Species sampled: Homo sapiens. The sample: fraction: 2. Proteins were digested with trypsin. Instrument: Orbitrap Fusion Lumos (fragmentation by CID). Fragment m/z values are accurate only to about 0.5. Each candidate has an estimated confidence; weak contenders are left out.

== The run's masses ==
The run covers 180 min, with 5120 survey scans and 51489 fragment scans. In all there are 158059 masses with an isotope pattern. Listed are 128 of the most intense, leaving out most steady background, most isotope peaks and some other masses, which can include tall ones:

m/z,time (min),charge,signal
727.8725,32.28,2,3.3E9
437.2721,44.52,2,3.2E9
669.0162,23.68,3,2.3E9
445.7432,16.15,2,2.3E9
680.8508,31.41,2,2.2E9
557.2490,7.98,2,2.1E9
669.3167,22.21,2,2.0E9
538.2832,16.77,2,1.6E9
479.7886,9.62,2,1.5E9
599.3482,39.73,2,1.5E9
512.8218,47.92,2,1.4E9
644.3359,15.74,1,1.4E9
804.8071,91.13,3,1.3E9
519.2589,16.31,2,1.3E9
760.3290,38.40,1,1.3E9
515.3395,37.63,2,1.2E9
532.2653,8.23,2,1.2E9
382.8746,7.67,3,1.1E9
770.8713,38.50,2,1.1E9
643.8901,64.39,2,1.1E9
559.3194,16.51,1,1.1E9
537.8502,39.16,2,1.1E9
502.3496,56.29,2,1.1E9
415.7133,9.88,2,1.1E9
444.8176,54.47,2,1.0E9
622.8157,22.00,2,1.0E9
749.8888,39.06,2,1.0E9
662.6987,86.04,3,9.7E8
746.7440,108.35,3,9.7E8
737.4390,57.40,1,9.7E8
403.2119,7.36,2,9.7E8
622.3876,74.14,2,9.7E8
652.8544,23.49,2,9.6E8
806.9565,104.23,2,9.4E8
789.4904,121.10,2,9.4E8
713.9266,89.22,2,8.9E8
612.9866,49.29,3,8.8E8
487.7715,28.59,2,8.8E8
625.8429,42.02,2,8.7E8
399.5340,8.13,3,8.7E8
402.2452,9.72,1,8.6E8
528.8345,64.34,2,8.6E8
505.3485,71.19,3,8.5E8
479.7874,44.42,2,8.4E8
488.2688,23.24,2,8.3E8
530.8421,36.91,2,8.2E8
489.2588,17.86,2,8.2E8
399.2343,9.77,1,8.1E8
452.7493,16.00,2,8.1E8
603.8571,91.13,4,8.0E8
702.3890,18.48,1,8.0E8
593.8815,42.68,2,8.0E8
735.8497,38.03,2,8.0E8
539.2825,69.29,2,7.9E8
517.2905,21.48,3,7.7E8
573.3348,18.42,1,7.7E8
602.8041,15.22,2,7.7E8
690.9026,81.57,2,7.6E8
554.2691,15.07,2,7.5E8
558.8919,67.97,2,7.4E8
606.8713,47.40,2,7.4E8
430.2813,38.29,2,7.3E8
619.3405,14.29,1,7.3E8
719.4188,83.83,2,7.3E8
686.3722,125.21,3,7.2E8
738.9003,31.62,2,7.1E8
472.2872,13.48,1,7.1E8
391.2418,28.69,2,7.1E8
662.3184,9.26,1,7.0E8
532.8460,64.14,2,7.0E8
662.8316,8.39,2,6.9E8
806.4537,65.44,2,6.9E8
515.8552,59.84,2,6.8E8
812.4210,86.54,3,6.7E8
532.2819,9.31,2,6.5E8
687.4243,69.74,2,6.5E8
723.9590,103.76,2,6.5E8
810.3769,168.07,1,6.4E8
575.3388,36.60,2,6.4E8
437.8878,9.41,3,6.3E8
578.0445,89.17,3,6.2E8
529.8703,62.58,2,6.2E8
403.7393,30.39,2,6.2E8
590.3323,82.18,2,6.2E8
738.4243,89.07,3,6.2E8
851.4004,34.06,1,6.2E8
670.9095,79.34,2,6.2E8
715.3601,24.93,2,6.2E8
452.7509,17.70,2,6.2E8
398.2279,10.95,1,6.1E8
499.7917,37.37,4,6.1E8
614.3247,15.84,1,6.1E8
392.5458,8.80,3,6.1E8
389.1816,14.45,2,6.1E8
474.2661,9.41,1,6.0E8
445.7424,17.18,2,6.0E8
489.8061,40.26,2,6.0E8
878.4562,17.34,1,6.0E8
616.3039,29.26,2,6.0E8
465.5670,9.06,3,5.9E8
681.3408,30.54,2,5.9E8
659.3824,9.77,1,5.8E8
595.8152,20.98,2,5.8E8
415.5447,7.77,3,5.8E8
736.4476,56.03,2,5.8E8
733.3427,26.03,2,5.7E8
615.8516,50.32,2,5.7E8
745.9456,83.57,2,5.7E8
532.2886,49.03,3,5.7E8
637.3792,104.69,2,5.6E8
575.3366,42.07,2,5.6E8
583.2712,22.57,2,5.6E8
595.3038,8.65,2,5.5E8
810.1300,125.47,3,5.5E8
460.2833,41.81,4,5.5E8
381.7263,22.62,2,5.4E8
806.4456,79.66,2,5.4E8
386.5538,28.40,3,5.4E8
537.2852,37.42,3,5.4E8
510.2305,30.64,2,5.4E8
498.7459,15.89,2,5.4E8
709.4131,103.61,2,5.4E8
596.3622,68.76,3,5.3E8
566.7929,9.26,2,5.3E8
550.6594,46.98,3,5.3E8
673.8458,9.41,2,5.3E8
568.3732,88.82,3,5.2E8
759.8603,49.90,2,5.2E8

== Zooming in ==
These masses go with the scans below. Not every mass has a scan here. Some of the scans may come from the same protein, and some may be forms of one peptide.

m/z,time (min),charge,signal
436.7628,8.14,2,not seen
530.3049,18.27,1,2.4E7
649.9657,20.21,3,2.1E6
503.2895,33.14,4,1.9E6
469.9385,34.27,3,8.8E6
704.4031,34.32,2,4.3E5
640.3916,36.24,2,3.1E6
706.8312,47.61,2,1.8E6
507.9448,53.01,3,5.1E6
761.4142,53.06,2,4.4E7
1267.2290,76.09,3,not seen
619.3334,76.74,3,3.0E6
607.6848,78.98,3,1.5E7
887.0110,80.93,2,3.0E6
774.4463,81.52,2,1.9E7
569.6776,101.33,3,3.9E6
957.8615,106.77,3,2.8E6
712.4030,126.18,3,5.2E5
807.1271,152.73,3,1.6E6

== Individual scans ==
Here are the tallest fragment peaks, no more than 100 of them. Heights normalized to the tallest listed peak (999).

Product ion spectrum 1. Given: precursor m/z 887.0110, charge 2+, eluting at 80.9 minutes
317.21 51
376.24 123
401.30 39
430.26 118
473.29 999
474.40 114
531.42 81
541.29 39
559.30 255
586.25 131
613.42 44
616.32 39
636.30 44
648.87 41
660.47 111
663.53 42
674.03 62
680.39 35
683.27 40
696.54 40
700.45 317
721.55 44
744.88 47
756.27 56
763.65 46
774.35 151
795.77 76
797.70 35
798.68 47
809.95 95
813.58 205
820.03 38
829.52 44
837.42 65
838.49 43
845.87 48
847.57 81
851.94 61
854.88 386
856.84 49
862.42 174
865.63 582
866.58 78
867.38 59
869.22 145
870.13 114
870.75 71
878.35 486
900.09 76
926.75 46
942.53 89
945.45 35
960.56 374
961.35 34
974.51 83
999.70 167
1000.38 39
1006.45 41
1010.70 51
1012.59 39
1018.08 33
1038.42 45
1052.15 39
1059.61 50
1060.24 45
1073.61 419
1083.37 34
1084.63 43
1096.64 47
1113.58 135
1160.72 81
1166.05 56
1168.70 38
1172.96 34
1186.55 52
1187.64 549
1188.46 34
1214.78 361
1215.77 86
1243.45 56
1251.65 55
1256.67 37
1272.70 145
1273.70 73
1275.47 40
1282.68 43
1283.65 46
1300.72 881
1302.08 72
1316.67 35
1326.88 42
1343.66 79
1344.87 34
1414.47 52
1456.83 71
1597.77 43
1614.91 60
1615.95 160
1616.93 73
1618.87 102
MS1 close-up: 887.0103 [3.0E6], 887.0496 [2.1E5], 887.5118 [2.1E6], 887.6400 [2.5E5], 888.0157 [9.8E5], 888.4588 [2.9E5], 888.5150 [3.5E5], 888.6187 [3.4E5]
Possible identities:
* (+229.16)-SLETNGEINLPK(+229.16) - 0.99
Protein: E3 ubiquitin-protein ligase RNF213 (RNF213, Q63HN8)
Ions assigned:
  317.21 b1
  376.24 y1
  430.26 b2
  473.29 y2
  474.40 y2 iso1
  531.42 a3
  541.29 b3-H2O
  559.30 b3
  586.25 y3
  660.47 b4
  700.45 y4
  774.35 b5
  813.58 y5
  878.35 prec-H2O++
  942.53 y6 or b7-H2O
  960.56 b7
  999.70 y7
  1073.61 b8
  1096.64 y8-NH3
  1113.58 y8
  1187.64 b9
  1188.46 b9 iso1
  1214.78 y9
  1215.77 y9 iso1
  1272.70 a10
  1282.68 b10-H2O
  1283.65 b10-NH3
  1300.72 b10
  1343.66 y10
  1456.83 y11

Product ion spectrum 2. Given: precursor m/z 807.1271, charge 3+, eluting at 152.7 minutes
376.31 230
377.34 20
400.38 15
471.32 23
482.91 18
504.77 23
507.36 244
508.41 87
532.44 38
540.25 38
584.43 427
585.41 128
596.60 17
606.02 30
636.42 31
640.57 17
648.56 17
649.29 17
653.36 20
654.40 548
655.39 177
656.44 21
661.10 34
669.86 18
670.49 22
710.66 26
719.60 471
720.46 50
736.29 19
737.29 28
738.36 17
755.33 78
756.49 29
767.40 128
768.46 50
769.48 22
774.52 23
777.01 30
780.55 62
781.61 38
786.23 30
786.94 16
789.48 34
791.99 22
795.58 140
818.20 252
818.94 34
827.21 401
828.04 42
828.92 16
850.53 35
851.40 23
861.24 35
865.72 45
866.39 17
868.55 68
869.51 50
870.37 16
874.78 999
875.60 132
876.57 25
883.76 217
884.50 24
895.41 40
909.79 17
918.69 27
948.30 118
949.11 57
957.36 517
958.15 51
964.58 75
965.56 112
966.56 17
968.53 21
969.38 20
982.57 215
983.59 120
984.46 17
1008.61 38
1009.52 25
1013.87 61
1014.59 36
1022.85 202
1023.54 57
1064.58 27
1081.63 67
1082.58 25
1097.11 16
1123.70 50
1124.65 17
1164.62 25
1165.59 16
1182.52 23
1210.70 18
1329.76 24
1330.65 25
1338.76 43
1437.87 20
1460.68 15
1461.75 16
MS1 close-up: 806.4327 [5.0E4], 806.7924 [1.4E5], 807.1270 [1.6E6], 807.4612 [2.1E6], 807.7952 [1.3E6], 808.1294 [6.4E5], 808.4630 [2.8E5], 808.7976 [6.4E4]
Possible identities:
* (+229.16)-GIAIPVDLDSQVNTLFMK(+229.16) - 0.99
Protein: Inositol 1,4,5-trisphosphate-gated calcium channel ITPR2 (ITPR2, Q14571)
Ions assigned:
  376.31 y1
  377.34 y1 iso1
  471.32 b3
  507.36 y2
  508.41 y2 iso1
  584.43 b4
  585.41 b4 iso1
  636.42 y3-H2O
  654.40 y3
  655.39 y3 iso1
  719.60 b12++
  767.40 y4
  768.46 y4 iso1
  780.55 b6
  781.61 b6 iso1
  818.20 b14-H2O++
  827.21 b14++
  850.53 y5-H2O
  851.40 y5-H2O iso1
  868.55 y5
  874.78 b15-H2O++
  883.76 b15++
  918.69 y14++
  948.30 b16-H2O++
  957.36 b16++
  964.58 y6-H2O
  965.56 y6-NH3
  966.56 y6-NH3 iso1
  982.57 y6
  983.59 y6 iso1
  1008.61 b8
  1009.52 b8 iso1
  1022.85 b17++
  1064.58 y7-NH3
  1081.63 y7
  1082.58 y7 iso1
  1123.70 b9
  1124.65 b9 iso1
  1210.70 b10
  1338.76 b11
  1437.87 b12

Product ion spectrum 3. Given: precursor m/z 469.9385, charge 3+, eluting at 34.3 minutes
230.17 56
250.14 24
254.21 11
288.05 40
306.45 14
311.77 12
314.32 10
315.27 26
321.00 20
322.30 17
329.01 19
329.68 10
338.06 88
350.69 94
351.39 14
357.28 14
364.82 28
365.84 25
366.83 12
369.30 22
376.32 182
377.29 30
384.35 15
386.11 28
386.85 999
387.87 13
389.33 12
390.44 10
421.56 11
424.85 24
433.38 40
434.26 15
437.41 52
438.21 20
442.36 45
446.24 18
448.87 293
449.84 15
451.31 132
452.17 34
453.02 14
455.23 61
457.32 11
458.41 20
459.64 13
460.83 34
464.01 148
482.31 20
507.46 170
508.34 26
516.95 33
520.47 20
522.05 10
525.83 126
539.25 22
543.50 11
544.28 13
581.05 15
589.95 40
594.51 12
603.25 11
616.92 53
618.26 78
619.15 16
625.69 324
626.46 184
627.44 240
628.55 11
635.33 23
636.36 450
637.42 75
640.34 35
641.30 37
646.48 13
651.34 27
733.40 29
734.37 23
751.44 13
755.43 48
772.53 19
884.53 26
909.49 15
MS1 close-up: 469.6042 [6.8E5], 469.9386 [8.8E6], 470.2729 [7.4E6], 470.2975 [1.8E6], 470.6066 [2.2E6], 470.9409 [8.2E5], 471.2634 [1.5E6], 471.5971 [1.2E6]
Possible identities:
* (+229.16)-IRGTDEMK(+229.16) - 0.98
Protein: Annexin A8 (ANXA8, P13928) (or a close relative)
Ions assigned:
  315.27 a1
  376.32 y1
  377.29 y1 iso1
  386.85 b5++
  451.31 b6++
  455.23 y6++
  464.01 prec-H2O+++
  507.46 y2
  508.34 y2 iso1
  516.95 b7++
  636.36 y3
  637.42 y3 iso1

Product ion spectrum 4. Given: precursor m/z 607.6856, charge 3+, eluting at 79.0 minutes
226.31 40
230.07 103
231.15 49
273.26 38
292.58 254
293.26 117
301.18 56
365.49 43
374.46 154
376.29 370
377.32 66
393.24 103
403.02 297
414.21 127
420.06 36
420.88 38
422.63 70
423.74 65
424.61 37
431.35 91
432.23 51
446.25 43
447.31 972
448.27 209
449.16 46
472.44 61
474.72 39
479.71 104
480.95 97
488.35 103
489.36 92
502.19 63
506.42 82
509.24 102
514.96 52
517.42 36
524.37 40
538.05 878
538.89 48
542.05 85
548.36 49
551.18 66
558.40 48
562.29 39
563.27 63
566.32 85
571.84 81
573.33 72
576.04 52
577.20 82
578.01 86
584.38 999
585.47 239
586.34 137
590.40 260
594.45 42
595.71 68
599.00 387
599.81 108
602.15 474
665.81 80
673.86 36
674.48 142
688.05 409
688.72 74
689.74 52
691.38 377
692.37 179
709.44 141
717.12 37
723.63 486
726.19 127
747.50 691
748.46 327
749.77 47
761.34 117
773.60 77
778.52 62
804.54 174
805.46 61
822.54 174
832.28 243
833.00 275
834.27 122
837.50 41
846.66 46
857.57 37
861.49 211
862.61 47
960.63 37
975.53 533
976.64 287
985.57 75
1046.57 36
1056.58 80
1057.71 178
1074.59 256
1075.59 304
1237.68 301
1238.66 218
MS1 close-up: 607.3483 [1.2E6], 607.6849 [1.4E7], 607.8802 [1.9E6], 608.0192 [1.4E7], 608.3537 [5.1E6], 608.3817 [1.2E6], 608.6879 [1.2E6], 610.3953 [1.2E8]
Possible identities:
* (+229.16)-ALYNIGNVYHAK(+229.16) - 0.50
* (+229.16)-ALYNLGNVYHAK(+229.16) - 0.50
These differ only by I and L, which have the same mass.
Protein: G-protein-signaling modulator 1 (GPSM1, Q86YR5) (or a close relative)
Ions assigned, taking the likeliest candidate:
  273.26 a1
  301.18 b1
  374.46 y4++
  376.29 y1
  377.32 y1 iso1
  414.21 b2
  431.35 b6++
  447.31 y2
  448.27 y2 iso1
  488.35 b7++
  509.24 y7++
  538.05 b8++
  566.32 y3-H2O or y8++
  584.38 y3
  585.47 y3 iso1
  688.05 b10++
  691.38 b4
  692.37 b4 iso1
  723.63 b11++
  747.50 y4
  748.46 y4 iso1
  761.34 y11++
  804.54 b5
  805.46 b5 iso1
  861.49 b6
  862.61 b6 iso1
  960.63 y6
  975.53 b7
  976.64 b7 iso1
  1056.58 b8-H2O
  1074.59 b8
  1237.68 b9
  1238.66 b9 iso1

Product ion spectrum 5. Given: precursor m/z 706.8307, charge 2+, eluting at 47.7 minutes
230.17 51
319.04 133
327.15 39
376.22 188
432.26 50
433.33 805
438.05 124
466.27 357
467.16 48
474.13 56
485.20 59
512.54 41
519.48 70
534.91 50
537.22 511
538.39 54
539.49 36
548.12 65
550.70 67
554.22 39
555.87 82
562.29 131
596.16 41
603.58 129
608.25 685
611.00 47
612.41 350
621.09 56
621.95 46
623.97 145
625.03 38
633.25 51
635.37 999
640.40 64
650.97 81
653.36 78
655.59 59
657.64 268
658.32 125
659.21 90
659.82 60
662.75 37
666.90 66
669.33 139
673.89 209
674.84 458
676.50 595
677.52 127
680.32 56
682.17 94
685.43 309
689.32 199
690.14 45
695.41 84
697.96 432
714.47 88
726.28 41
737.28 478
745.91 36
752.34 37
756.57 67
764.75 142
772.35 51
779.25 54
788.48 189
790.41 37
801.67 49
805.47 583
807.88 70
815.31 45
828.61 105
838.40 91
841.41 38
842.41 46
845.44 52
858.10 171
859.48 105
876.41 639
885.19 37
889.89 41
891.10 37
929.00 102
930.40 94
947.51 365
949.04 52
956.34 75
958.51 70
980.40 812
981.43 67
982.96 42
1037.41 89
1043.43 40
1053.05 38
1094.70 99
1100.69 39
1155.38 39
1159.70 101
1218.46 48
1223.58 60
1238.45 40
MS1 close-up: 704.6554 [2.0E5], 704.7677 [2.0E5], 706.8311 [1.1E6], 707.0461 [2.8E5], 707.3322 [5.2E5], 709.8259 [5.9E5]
Possible identities:
* (+42.01)-M(+15.99)EFAAENEGK(+229.16) - 0.99
Protein: Box C/D snoRNA protein 1 (ZNHIT6, Q9NWK9)
Ions assigned:
  319.04 b2
  376.22 y1
  433.33 y2
  466.27 b3
  467.16 b3 iso1
  537.22 b4
  538.39 b4 iso1
  562.29 y3
  608.25 b5
  612.41 y9++
  658.32 y4-H2O
  676.50 y4
  677.52 y4 iso1
  697.96 prec-H2O++
  737.28 b6
  788.48 y5-NH3
  805.47 y5
  859.48 y6-NH3
  876.41 y6
  930.40 y7-NH3
  947.51 y7
  980.40 b8
  981.43 b8 iso1
  1037.41 b9
  1094.70 y8
  1223.58 y9

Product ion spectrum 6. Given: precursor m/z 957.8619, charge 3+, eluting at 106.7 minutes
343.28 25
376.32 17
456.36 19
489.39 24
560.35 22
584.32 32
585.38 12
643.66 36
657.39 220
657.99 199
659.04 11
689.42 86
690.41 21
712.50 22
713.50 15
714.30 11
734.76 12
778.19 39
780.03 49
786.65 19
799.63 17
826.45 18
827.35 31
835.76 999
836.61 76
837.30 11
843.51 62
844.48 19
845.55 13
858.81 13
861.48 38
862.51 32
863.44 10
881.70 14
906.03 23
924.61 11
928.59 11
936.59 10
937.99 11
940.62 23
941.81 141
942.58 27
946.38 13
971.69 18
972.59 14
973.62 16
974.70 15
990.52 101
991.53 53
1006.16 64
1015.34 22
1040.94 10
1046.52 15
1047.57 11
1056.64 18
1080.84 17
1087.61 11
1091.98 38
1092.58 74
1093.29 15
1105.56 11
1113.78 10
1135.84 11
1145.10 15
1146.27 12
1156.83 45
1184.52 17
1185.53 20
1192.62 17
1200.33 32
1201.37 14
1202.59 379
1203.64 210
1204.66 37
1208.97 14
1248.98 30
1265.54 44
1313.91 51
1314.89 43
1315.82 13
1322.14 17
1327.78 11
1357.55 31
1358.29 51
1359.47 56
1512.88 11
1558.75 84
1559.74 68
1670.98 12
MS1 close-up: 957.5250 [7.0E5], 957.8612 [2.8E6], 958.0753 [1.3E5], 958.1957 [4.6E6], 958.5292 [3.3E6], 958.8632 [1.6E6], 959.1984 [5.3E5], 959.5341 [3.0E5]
Possible identities:
* (+229.16)-LLQQMLK(+229.16)PGSDPDEGDEALK(+229.16) - 0.99
Protein: Inositol 1,4,5-trisphosphate-gated calcium channel ITPR2 (ITPR2, Q14571)
Ions assigned:
  343.28 b1
  489.39 y2
  560.35 y3
  584.32 b3
  585.38 b3 iso1
  657.39 b7++
  689.42 y4
  690.41 y4 iso1
  712.50 b4
  778.19 b10++
  780.03 y13++
  835.76 b11++
  861.48 y6
  941.81 b13++
  990.52 y7
  991.53 y7 iso1
  1015.34 y15++
  1091.98 b16++
  1156.83 b17++
  1202.59 y9
  1203.64 y9 iso1
  1313.91 b7
  1314.89 b7 iso1
  1558.75 y13
  1559.74 y13 iso1

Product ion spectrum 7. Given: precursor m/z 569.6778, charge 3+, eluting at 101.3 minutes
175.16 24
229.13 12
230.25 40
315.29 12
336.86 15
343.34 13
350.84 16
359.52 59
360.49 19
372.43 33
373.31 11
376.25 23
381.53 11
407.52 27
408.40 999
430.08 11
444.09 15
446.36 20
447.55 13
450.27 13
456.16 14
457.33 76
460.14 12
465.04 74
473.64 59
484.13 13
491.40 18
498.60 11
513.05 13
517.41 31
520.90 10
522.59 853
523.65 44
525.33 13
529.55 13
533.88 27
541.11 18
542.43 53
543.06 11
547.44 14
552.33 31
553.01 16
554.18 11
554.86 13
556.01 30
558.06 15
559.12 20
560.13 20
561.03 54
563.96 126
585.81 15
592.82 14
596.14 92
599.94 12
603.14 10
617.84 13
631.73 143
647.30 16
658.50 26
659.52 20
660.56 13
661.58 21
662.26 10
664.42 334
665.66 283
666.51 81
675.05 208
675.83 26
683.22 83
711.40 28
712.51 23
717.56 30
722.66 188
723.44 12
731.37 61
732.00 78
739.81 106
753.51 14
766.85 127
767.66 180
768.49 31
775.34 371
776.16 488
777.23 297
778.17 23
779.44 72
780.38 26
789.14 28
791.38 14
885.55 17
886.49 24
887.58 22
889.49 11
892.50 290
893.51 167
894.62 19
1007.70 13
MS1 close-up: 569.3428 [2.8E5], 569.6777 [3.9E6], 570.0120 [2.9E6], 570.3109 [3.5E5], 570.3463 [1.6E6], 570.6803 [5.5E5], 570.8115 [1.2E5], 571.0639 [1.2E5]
Possible identities:
* (+229.16)-LK(+229.16)DLDFASLAR - 0.99
Protein: ATP-dependent RNA helicase DDX55 (DDX55, Q8NHQ9)
Ions assigned:
  175.16 y1
  408.40 b3++
  446.36 y4
  465.04 b4++
  517.41 y5
  522.59 b5++
  563.96 prec-H2O+++
  596.14 b6++
  631.73 b7++
  664.42 y6
  675.05 b8++
  683.22 y10++
  722.66 b9-H2O++
  766.85 b10++
  779.44 y7
  780.38 y7 iso1
  892.50 y8
  893.51 y8 iso1

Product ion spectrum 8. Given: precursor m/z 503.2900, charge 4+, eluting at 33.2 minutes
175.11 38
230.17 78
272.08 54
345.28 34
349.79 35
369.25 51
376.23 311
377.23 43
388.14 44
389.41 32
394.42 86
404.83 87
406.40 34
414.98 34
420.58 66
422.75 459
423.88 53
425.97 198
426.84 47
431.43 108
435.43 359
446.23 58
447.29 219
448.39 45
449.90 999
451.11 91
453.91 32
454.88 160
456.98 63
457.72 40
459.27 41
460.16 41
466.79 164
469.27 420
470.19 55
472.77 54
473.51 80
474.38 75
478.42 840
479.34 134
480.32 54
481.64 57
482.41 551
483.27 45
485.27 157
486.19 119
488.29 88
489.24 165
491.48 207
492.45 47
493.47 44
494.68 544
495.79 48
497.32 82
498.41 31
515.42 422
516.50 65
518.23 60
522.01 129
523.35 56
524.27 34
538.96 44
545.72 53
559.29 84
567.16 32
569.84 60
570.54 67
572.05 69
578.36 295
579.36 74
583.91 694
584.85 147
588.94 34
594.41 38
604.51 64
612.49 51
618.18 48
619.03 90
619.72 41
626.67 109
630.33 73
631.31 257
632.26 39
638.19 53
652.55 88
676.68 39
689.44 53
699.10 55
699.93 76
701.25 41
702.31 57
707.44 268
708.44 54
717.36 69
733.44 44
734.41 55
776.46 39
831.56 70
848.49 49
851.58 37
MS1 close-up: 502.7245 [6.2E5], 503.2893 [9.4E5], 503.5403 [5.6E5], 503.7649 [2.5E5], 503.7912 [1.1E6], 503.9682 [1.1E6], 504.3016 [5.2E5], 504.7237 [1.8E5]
Possible identities:
* (+229.16)-K(+229.16)AEIEHHEMAK(+229.16) - 0.99
Protein: Protein polybromo-1 (PBRM1, Q86U86)
Ions assigned:
  376.23 y1
  377.23 y1 iso1
  394.42 b3++
  422.75 y5++
  435.43 b7+++
  447.29 y2
  448.39 y2 iso1
  478.42 b8+++
  491.48 y6++
  515.42 b5++
  559.29 a1
  578.36 y3
  579.36 y3 iso1
  583.91 b6++
  652.55 b7++
  707.44 y4
  708.44 y4 iso1

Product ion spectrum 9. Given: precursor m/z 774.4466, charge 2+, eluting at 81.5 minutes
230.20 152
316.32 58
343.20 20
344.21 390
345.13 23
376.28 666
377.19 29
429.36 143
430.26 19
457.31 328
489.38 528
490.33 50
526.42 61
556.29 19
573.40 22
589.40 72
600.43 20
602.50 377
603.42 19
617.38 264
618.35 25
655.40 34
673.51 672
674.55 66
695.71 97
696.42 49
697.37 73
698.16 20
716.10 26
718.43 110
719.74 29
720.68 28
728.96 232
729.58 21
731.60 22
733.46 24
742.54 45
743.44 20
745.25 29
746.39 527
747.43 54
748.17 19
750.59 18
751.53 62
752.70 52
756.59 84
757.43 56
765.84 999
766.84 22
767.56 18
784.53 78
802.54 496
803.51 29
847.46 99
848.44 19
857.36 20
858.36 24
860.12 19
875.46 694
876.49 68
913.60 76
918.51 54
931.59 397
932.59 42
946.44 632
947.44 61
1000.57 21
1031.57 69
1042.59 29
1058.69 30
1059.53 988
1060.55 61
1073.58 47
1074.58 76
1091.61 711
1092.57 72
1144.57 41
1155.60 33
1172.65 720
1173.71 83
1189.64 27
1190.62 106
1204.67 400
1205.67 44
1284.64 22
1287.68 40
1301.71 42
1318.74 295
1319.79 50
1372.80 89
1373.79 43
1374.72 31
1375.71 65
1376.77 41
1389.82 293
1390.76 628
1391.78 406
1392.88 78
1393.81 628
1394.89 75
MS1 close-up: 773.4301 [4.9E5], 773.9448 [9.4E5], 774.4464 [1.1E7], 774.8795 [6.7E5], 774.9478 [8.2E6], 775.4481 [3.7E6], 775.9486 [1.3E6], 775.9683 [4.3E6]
Possible identities:
* (+229.16)-NLC(+57.02)EEALLK(+229.16) - 0.99
Protein: Armadillo repeat-containing protein 1 (ARMC1, Q9NVT9)
Ions assigned:
  316.32 a1
  344.21 b1
  376.28 y1
  377.19 y1 iso1
  429.36 a2
  457.31 b2
  489.38 y2
  490.33 y2 iso1
  589.40 a3
  602.50 y3
  603.42 y3 iso1
  617.38 b3
  618.35 b3 iso1
  673.51 y4
  674.55 y4 iso1
  718.43 a4
  746.39 b4
  747.43 b4 iso1
  765.84 prec-H2O++
  784.53 y5-H2O
  802.54 y5
  803.51 y5 iso1
  847.46 a5
  857.36 b5-H2O
  858.36 b5-NH3
  875.46 b5
  876.49 b5 iso1
  913.60 y6-H2O
  918.51 a6
  931.59 y6
  932.59 y6 iso1
  946.44 b6
  947.44 b6 iso1
  1031.57 a7
  1042.59 b7-NH3
  1059.53 b7
  1060.55 b7 iso1
  1073.58 y7-H2O
  1074.58 y7-NH3
  1091.61 y7
  1092.57 y7 iso1
  1155.60 b8-NH3
  1172.65 b8
  1173.71 b8 iso1
  1204.67 y8
  1205.67 y8 iso1

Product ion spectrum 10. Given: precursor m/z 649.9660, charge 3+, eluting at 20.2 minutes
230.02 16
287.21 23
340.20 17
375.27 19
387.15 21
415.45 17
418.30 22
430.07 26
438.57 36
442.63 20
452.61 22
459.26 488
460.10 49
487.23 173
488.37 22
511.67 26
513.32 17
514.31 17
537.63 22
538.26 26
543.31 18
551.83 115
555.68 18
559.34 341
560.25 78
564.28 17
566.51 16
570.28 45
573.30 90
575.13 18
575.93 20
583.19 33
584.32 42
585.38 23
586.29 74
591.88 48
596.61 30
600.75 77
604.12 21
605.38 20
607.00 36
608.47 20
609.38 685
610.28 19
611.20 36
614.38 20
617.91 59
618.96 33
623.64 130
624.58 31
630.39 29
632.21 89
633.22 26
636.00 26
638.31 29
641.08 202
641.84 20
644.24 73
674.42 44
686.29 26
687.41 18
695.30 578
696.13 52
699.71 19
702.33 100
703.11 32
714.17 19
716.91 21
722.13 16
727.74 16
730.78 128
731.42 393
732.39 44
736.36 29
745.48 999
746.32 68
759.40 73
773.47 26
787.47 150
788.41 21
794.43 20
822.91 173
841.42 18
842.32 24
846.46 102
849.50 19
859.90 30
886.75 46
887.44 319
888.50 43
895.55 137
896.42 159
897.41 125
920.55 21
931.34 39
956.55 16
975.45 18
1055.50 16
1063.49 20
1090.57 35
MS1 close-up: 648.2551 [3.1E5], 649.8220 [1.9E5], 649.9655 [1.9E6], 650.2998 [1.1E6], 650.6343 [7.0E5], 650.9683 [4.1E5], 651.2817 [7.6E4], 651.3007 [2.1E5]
Possible identities:
* (+229.16)-GGDGGERDEDGDALAER - 0.99
Protein: Uncharacterized protein FAM241A (FAM241A, Q8N8J7)
Ions assigned:
  459.26 b3
  460.10 b3 iso1
  487.23 b8++
  551.83 b9++
  559.34 y5
  560.25 y5 iso1
  573.30 b5
  609.38 b10++
  623.64 y11++
  695.30 b12++
  702.33 b6
  716.91 y13++
  730.78 b13++
  731.42 y7
  732.39 y7 iso1
  745.48 y14++
  787.47 b14++
  846.46 y8
  887.44 b16++
  975.45 y9
  1090.57 y10

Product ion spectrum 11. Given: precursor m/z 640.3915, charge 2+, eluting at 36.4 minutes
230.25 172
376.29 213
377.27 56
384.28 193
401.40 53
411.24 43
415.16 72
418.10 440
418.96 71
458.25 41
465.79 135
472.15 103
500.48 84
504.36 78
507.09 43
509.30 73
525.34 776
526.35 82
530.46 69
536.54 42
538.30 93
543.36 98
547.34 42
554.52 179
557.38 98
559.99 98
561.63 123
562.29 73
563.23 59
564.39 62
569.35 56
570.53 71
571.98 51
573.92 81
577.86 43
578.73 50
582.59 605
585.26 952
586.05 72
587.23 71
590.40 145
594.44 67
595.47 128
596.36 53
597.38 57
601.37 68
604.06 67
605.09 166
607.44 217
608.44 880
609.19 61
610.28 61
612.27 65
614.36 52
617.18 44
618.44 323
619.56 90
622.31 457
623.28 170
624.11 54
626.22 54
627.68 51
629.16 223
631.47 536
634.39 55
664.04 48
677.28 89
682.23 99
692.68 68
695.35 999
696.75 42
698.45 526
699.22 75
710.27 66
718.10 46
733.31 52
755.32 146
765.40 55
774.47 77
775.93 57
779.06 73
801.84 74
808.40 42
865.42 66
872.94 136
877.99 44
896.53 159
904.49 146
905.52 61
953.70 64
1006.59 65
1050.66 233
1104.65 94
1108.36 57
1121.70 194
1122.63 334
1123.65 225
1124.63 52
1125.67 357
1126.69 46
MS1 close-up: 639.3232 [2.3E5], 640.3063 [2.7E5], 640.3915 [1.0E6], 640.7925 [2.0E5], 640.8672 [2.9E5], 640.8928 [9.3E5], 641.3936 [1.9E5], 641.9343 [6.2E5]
Possible identities: unidentified

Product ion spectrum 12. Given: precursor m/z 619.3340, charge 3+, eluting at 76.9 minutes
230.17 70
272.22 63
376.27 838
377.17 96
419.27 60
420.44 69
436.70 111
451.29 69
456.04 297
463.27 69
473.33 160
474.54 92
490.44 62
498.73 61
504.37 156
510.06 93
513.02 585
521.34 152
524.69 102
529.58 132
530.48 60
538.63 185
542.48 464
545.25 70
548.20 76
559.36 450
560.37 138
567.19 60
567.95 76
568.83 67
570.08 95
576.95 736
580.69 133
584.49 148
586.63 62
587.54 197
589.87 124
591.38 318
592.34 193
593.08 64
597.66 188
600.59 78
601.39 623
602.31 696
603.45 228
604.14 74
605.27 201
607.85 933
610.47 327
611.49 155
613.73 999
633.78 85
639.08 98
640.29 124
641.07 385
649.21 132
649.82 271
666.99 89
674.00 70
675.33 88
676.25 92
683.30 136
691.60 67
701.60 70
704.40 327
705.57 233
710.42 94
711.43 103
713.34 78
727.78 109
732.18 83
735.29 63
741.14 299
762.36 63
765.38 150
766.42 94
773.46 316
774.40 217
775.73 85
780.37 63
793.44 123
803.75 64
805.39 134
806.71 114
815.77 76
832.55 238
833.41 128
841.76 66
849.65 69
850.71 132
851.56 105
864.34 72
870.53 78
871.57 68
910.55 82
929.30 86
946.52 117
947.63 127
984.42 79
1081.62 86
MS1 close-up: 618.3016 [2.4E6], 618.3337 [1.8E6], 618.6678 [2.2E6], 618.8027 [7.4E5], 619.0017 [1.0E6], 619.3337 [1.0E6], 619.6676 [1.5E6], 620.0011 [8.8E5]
Possible identities:
* (+229.16)-TLDVDHNQLTAFPR - 0.99
Protein: Malignant fibrous histiocytoma-amplified sequence 1 (MFHAS1, Q9Y4C4)
Ions assigned:
  272.22 y2
  419.27 y3
  456.04 b6++
  490.44 y4
  513.02 b7++
  542.48 y9++
  559.36 b3
  560.37 b3 iso1
  576.95 b8++
  591.38 y5
  613.73 prec-H2O+++
  704.40 y6
  710.42 b11-H2O++
  773.46 b5
  832.55 y7
  833.41 y7 iso1
  910.55 b6
  946.52 y8

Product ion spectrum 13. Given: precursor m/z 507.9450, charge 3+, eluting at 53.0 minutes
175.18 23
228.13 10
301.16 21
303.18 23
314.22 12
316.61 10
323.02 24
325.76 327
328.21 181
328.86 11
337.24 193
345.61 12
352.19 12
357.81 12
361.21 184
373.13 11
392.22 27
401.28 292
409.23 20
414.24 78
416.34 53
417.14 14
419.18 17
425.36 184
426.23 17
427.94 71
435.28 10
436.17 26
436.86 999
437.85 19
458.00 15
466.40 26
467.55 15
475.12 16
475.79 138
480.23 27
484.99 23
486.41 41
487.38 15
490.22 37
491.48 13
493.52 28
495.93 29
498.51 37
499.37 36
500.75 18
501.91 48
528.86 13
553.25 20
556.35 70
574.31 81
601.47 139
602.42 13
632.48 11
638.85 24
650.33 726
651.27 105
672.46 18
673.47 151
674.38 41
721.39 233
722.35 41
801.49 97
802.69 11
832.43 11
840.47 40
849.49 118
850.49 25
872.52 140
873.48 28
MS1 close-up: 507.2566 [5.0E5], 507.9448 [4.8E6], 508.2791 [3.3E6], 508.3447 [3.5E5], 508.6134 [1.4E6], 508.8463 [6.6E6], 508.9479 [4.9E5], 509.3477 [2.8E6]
Possible identities:
* (+229.16)-SLGSVQAPSYGAR - 0.90
Protein: Keratin, type I cytoskeletal 18 (KRT18, P05783) (or a close relative)
Ions assigned:
  175.18 y1
  303.18 y3
  325.76 y6++
  337.24 b5++
  361.21 y7++
  392.22 b6-H2O++
  401.28 b6++
  425.36 y8++
  436.86 b7++
  553.25 y5
  556.35 b4-H2O
  574.31 b4
  601.47 b10-H2O++
  638.85 b11++
  650.33 y6
  651.27 y6 iso1
  673.47 b5
  721.39 y7
  722.35 y7 iso1
  801.49 b6
  802.69 b6 iso1
  849.49 y8
  850.49 y8 iso1
  872.52 b7
  873.48 b7 iso1

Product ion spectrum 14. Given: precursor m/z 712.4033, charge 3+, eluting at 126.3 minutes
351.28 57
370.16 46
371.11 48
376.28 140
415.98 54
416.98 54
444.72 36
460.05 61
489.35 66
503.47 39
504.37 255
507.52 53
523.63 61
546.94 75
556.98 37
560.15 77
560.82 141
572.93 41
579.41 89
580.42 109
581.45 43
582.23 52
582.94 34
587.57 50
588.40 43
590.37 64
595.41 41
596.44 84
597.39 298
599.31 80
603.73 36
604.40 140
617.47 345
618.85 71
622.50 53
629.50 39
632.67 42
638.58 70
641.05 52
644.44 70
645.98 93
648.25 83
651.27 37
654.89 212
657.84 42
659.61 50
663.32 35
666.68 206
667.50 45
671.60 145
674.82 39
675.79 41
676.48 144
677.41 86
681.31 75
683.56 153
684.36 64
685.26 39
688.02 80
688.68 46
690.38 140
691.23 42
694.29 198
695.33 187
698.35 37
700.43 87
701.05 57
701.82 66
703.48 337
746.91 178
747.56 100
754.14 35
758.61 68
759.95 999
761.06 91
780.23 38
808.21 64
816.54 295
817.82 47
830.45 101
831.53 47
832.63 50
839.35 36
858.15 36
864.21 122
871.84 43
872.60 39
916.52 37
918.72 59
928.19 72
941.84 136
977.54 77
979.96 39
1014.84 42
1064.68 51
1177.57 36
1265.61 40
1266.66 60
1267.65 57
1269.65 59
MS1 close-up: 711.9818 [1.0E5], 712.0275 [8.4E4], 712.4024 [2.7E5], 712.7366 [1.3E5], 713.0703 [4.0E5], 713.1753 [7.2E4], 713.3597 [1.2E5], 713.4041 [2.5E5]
Possible identities:
* (+229.16)-GELGM(+15.99)MLSLQNVIQK(+229.16) - 0.55
* (+229.16)-GELGMM(+15.99)LSLQNVIQK(+229.16) - 0.30
Positional isomers that this scan does not fully resolve.
Protein: Armadillo repeat-containing protein 1 (ARMC1, Q9NVT9)
Ions assigned, taking the likeliest candidate:
  376.28 y1
  504.37 y2
  617.47 y3
  759.95 b12++
  816.54 b13++
  830.45 y5
  831.53 y5 iso1
  977.54 b7
  1177.57 b9

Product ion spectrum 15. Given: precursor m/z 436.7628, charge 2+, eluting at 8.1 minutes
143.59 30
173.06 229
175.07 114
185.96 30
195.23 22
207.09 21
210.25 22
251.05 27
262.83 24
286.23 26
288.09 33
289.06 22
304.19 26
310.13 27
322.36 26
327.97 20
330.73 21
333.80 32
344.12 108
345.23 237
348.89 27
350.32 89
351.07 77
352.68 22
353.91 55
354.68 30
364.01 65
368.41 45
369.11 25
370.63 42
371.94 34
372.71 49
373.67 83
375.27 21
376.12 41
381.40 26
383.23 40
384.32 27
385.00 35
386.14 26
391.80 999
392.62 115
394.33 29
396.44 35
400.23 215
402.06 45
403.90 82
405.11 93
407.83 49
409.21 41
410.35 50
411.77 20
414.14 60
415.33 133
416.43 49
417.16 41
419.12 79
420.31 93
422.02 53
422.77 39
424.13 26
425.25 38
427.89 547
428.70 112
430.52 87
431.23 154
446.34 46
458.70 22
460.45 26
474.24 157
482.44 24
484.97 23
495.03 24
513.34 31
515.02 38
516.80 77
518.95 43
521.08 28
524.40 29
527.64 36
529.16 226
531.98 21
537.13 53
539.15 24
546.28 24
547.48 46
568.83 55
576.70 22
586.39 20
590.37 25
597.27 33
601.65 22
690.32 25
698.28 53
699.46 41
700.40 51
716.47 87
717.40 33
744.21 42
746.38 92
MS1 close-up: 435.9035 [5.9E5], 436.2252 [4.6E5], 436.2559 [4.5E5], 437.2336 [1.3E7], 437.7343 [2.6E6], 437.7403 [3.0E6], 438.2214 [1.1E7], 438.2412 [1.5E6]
Possible identities: none found

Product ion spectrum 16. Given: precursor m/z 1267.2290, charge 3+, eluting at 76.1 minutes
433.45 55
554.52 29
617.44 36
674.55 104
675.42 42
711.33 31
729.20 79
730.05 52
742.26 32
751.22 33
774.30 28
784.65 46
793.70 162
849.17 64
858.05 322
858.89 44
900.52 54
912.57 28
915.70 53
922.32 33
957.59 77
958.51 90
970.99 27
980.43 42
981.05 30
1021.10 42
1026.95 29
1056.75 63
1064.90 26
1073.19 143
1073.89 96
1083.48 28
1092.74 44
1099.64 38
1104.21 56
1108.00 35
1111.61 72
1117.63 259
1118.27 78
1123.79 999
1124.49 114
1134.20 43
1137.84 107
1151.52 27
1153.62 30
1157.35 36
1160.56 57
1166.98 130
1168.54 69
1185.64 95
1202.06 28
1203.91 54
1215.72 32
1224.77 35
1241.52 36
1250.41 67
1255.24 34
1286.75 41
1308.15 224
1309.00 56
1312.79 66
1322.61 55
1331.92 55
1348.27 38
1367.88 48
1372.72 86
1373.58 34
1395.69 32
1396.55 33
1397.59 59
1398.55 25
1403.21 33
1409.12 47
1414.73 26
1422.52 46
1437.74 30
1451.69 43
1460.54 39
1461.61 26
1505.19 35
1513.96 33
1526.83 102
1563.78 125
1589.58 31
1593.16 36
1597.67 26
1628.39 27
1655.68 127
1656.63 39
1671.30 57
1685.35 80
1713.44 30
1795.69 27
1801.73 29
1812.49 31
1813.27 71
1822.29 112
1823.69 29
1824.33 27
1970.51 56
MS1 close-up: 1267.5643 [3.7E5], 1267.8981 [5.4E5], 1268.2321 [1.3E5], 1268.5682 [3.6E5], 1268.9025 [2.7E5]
Possible identities:
* (+42.01)-MEEPPVREEEEEEGEEDEERDEVGPEGALGK(+229.16) - 0.99
Protein: RILP-like protein 2 (RILPL2, Q969X0)
Ions assigned:
  433.45 y2
  617.44 y4
  674.55 y5
  675.42 y5 iso1
  793.70 y13++
  858.05 y14++
  900.52 y7
  957.59 y8
  1056.75 y9
  1073.19 y18++
  1108.00 b18++
  1123.79 y28+++
  1137.84 y19++
  1166.98 y29+++
  1185.64 y10
  1202.06 y20++
  1308.15 b21++
  1372.72 b22++
  1395.69 y23++
  1397.59 b11
  1398.55 b11 iso1
  1526.83 b12
  1563.78 b26++
  1655.68 b13
  1656.63 b13 iso1

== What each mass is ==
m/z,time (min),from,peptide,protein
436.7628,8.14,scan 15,unknown,-
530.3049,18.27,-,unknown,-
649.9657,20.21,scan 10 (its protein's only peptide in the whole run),(+229.16)-GGDGGERDEDGDALAER,FAM241A (rests on one peptide)
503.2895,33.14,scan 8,(+229.16)-K(+229.16)AEIEHHEMAK(+229.16),PBRM1
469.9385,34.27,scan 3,(+229.16)-IRGTDEMK(+229.16),ANXA8 (or a close relative)
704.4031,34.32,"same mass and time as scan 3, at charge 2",(+229.16)-IRGTDEMK(+229.16),ANXA8 (or a close relative)
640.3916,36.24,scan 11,unknown,-
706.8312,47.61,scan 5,(+42.01)-M(+15.99)EFAAENEGK(+229.16),ZNHIT6
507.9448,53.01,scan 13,(+229.16)-SLGSVQAPSYGAR,KRT18 (or a close relative)
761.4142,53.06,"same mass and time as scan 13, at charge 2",(+229.16)-SLGSVQAPSYGAR,KRT18 (or a close relative)
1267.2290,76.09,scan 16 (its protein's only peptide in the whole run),(+42.01)-MEEPPVREEEEEEGEEDEERDEVGPEGALGK(+229.16),RILPL2 (rests on one peptide)
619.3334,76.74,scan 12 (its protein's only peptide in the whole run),(+229.16)-TLDVDHNQLTAFPR,MFHAS1 (rests on one peptide)
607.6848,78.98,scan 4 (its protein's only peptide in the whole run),(+229.16)-ALYNIGNVYHAK(+229.16) (I or L uncertain),GPSM1 (or a close relative) (rests on one peptide)
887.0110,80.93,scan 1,(+229.16)-SLETNGEINLPK(+229.16),RNF213
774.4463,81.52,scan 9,(+229.16)-NLC(+57.02)EEALLK(+229.16),ARMC1
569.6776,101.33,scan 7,(+229.16)-LK(+229.16)DLDFASLAR,DDX55
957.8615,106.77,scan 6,(+229.16)-LLQQMLK(+229.16)PGSDPDEGDEALK(+229.16),ITPR2
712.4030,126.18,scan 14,(+229.16)-GELGM(+15.99)MLSLQNVIQK(+229.16) (site uncertain),ARMC1
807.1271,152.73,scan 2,(+229.16)-GIAIPVDLDSQVNTLFMK(+229.16),ITPR2

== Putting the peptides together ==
- Scans 2 and 6: 2 peptides of Inositol 1,4,5-trisphosphate-gated calcium channel ITPR2 (ITPR2, Q14571). These scans cover residues 1548-1565 and 2121-2140 of its 2701 residues.
- Scans 9 and 14: 2 peptides of Armadillo repeat-containing protein 1 (ARMC1, Q9NVT9). These scans cover residues 78-92 and 159-167 of its 282 residues.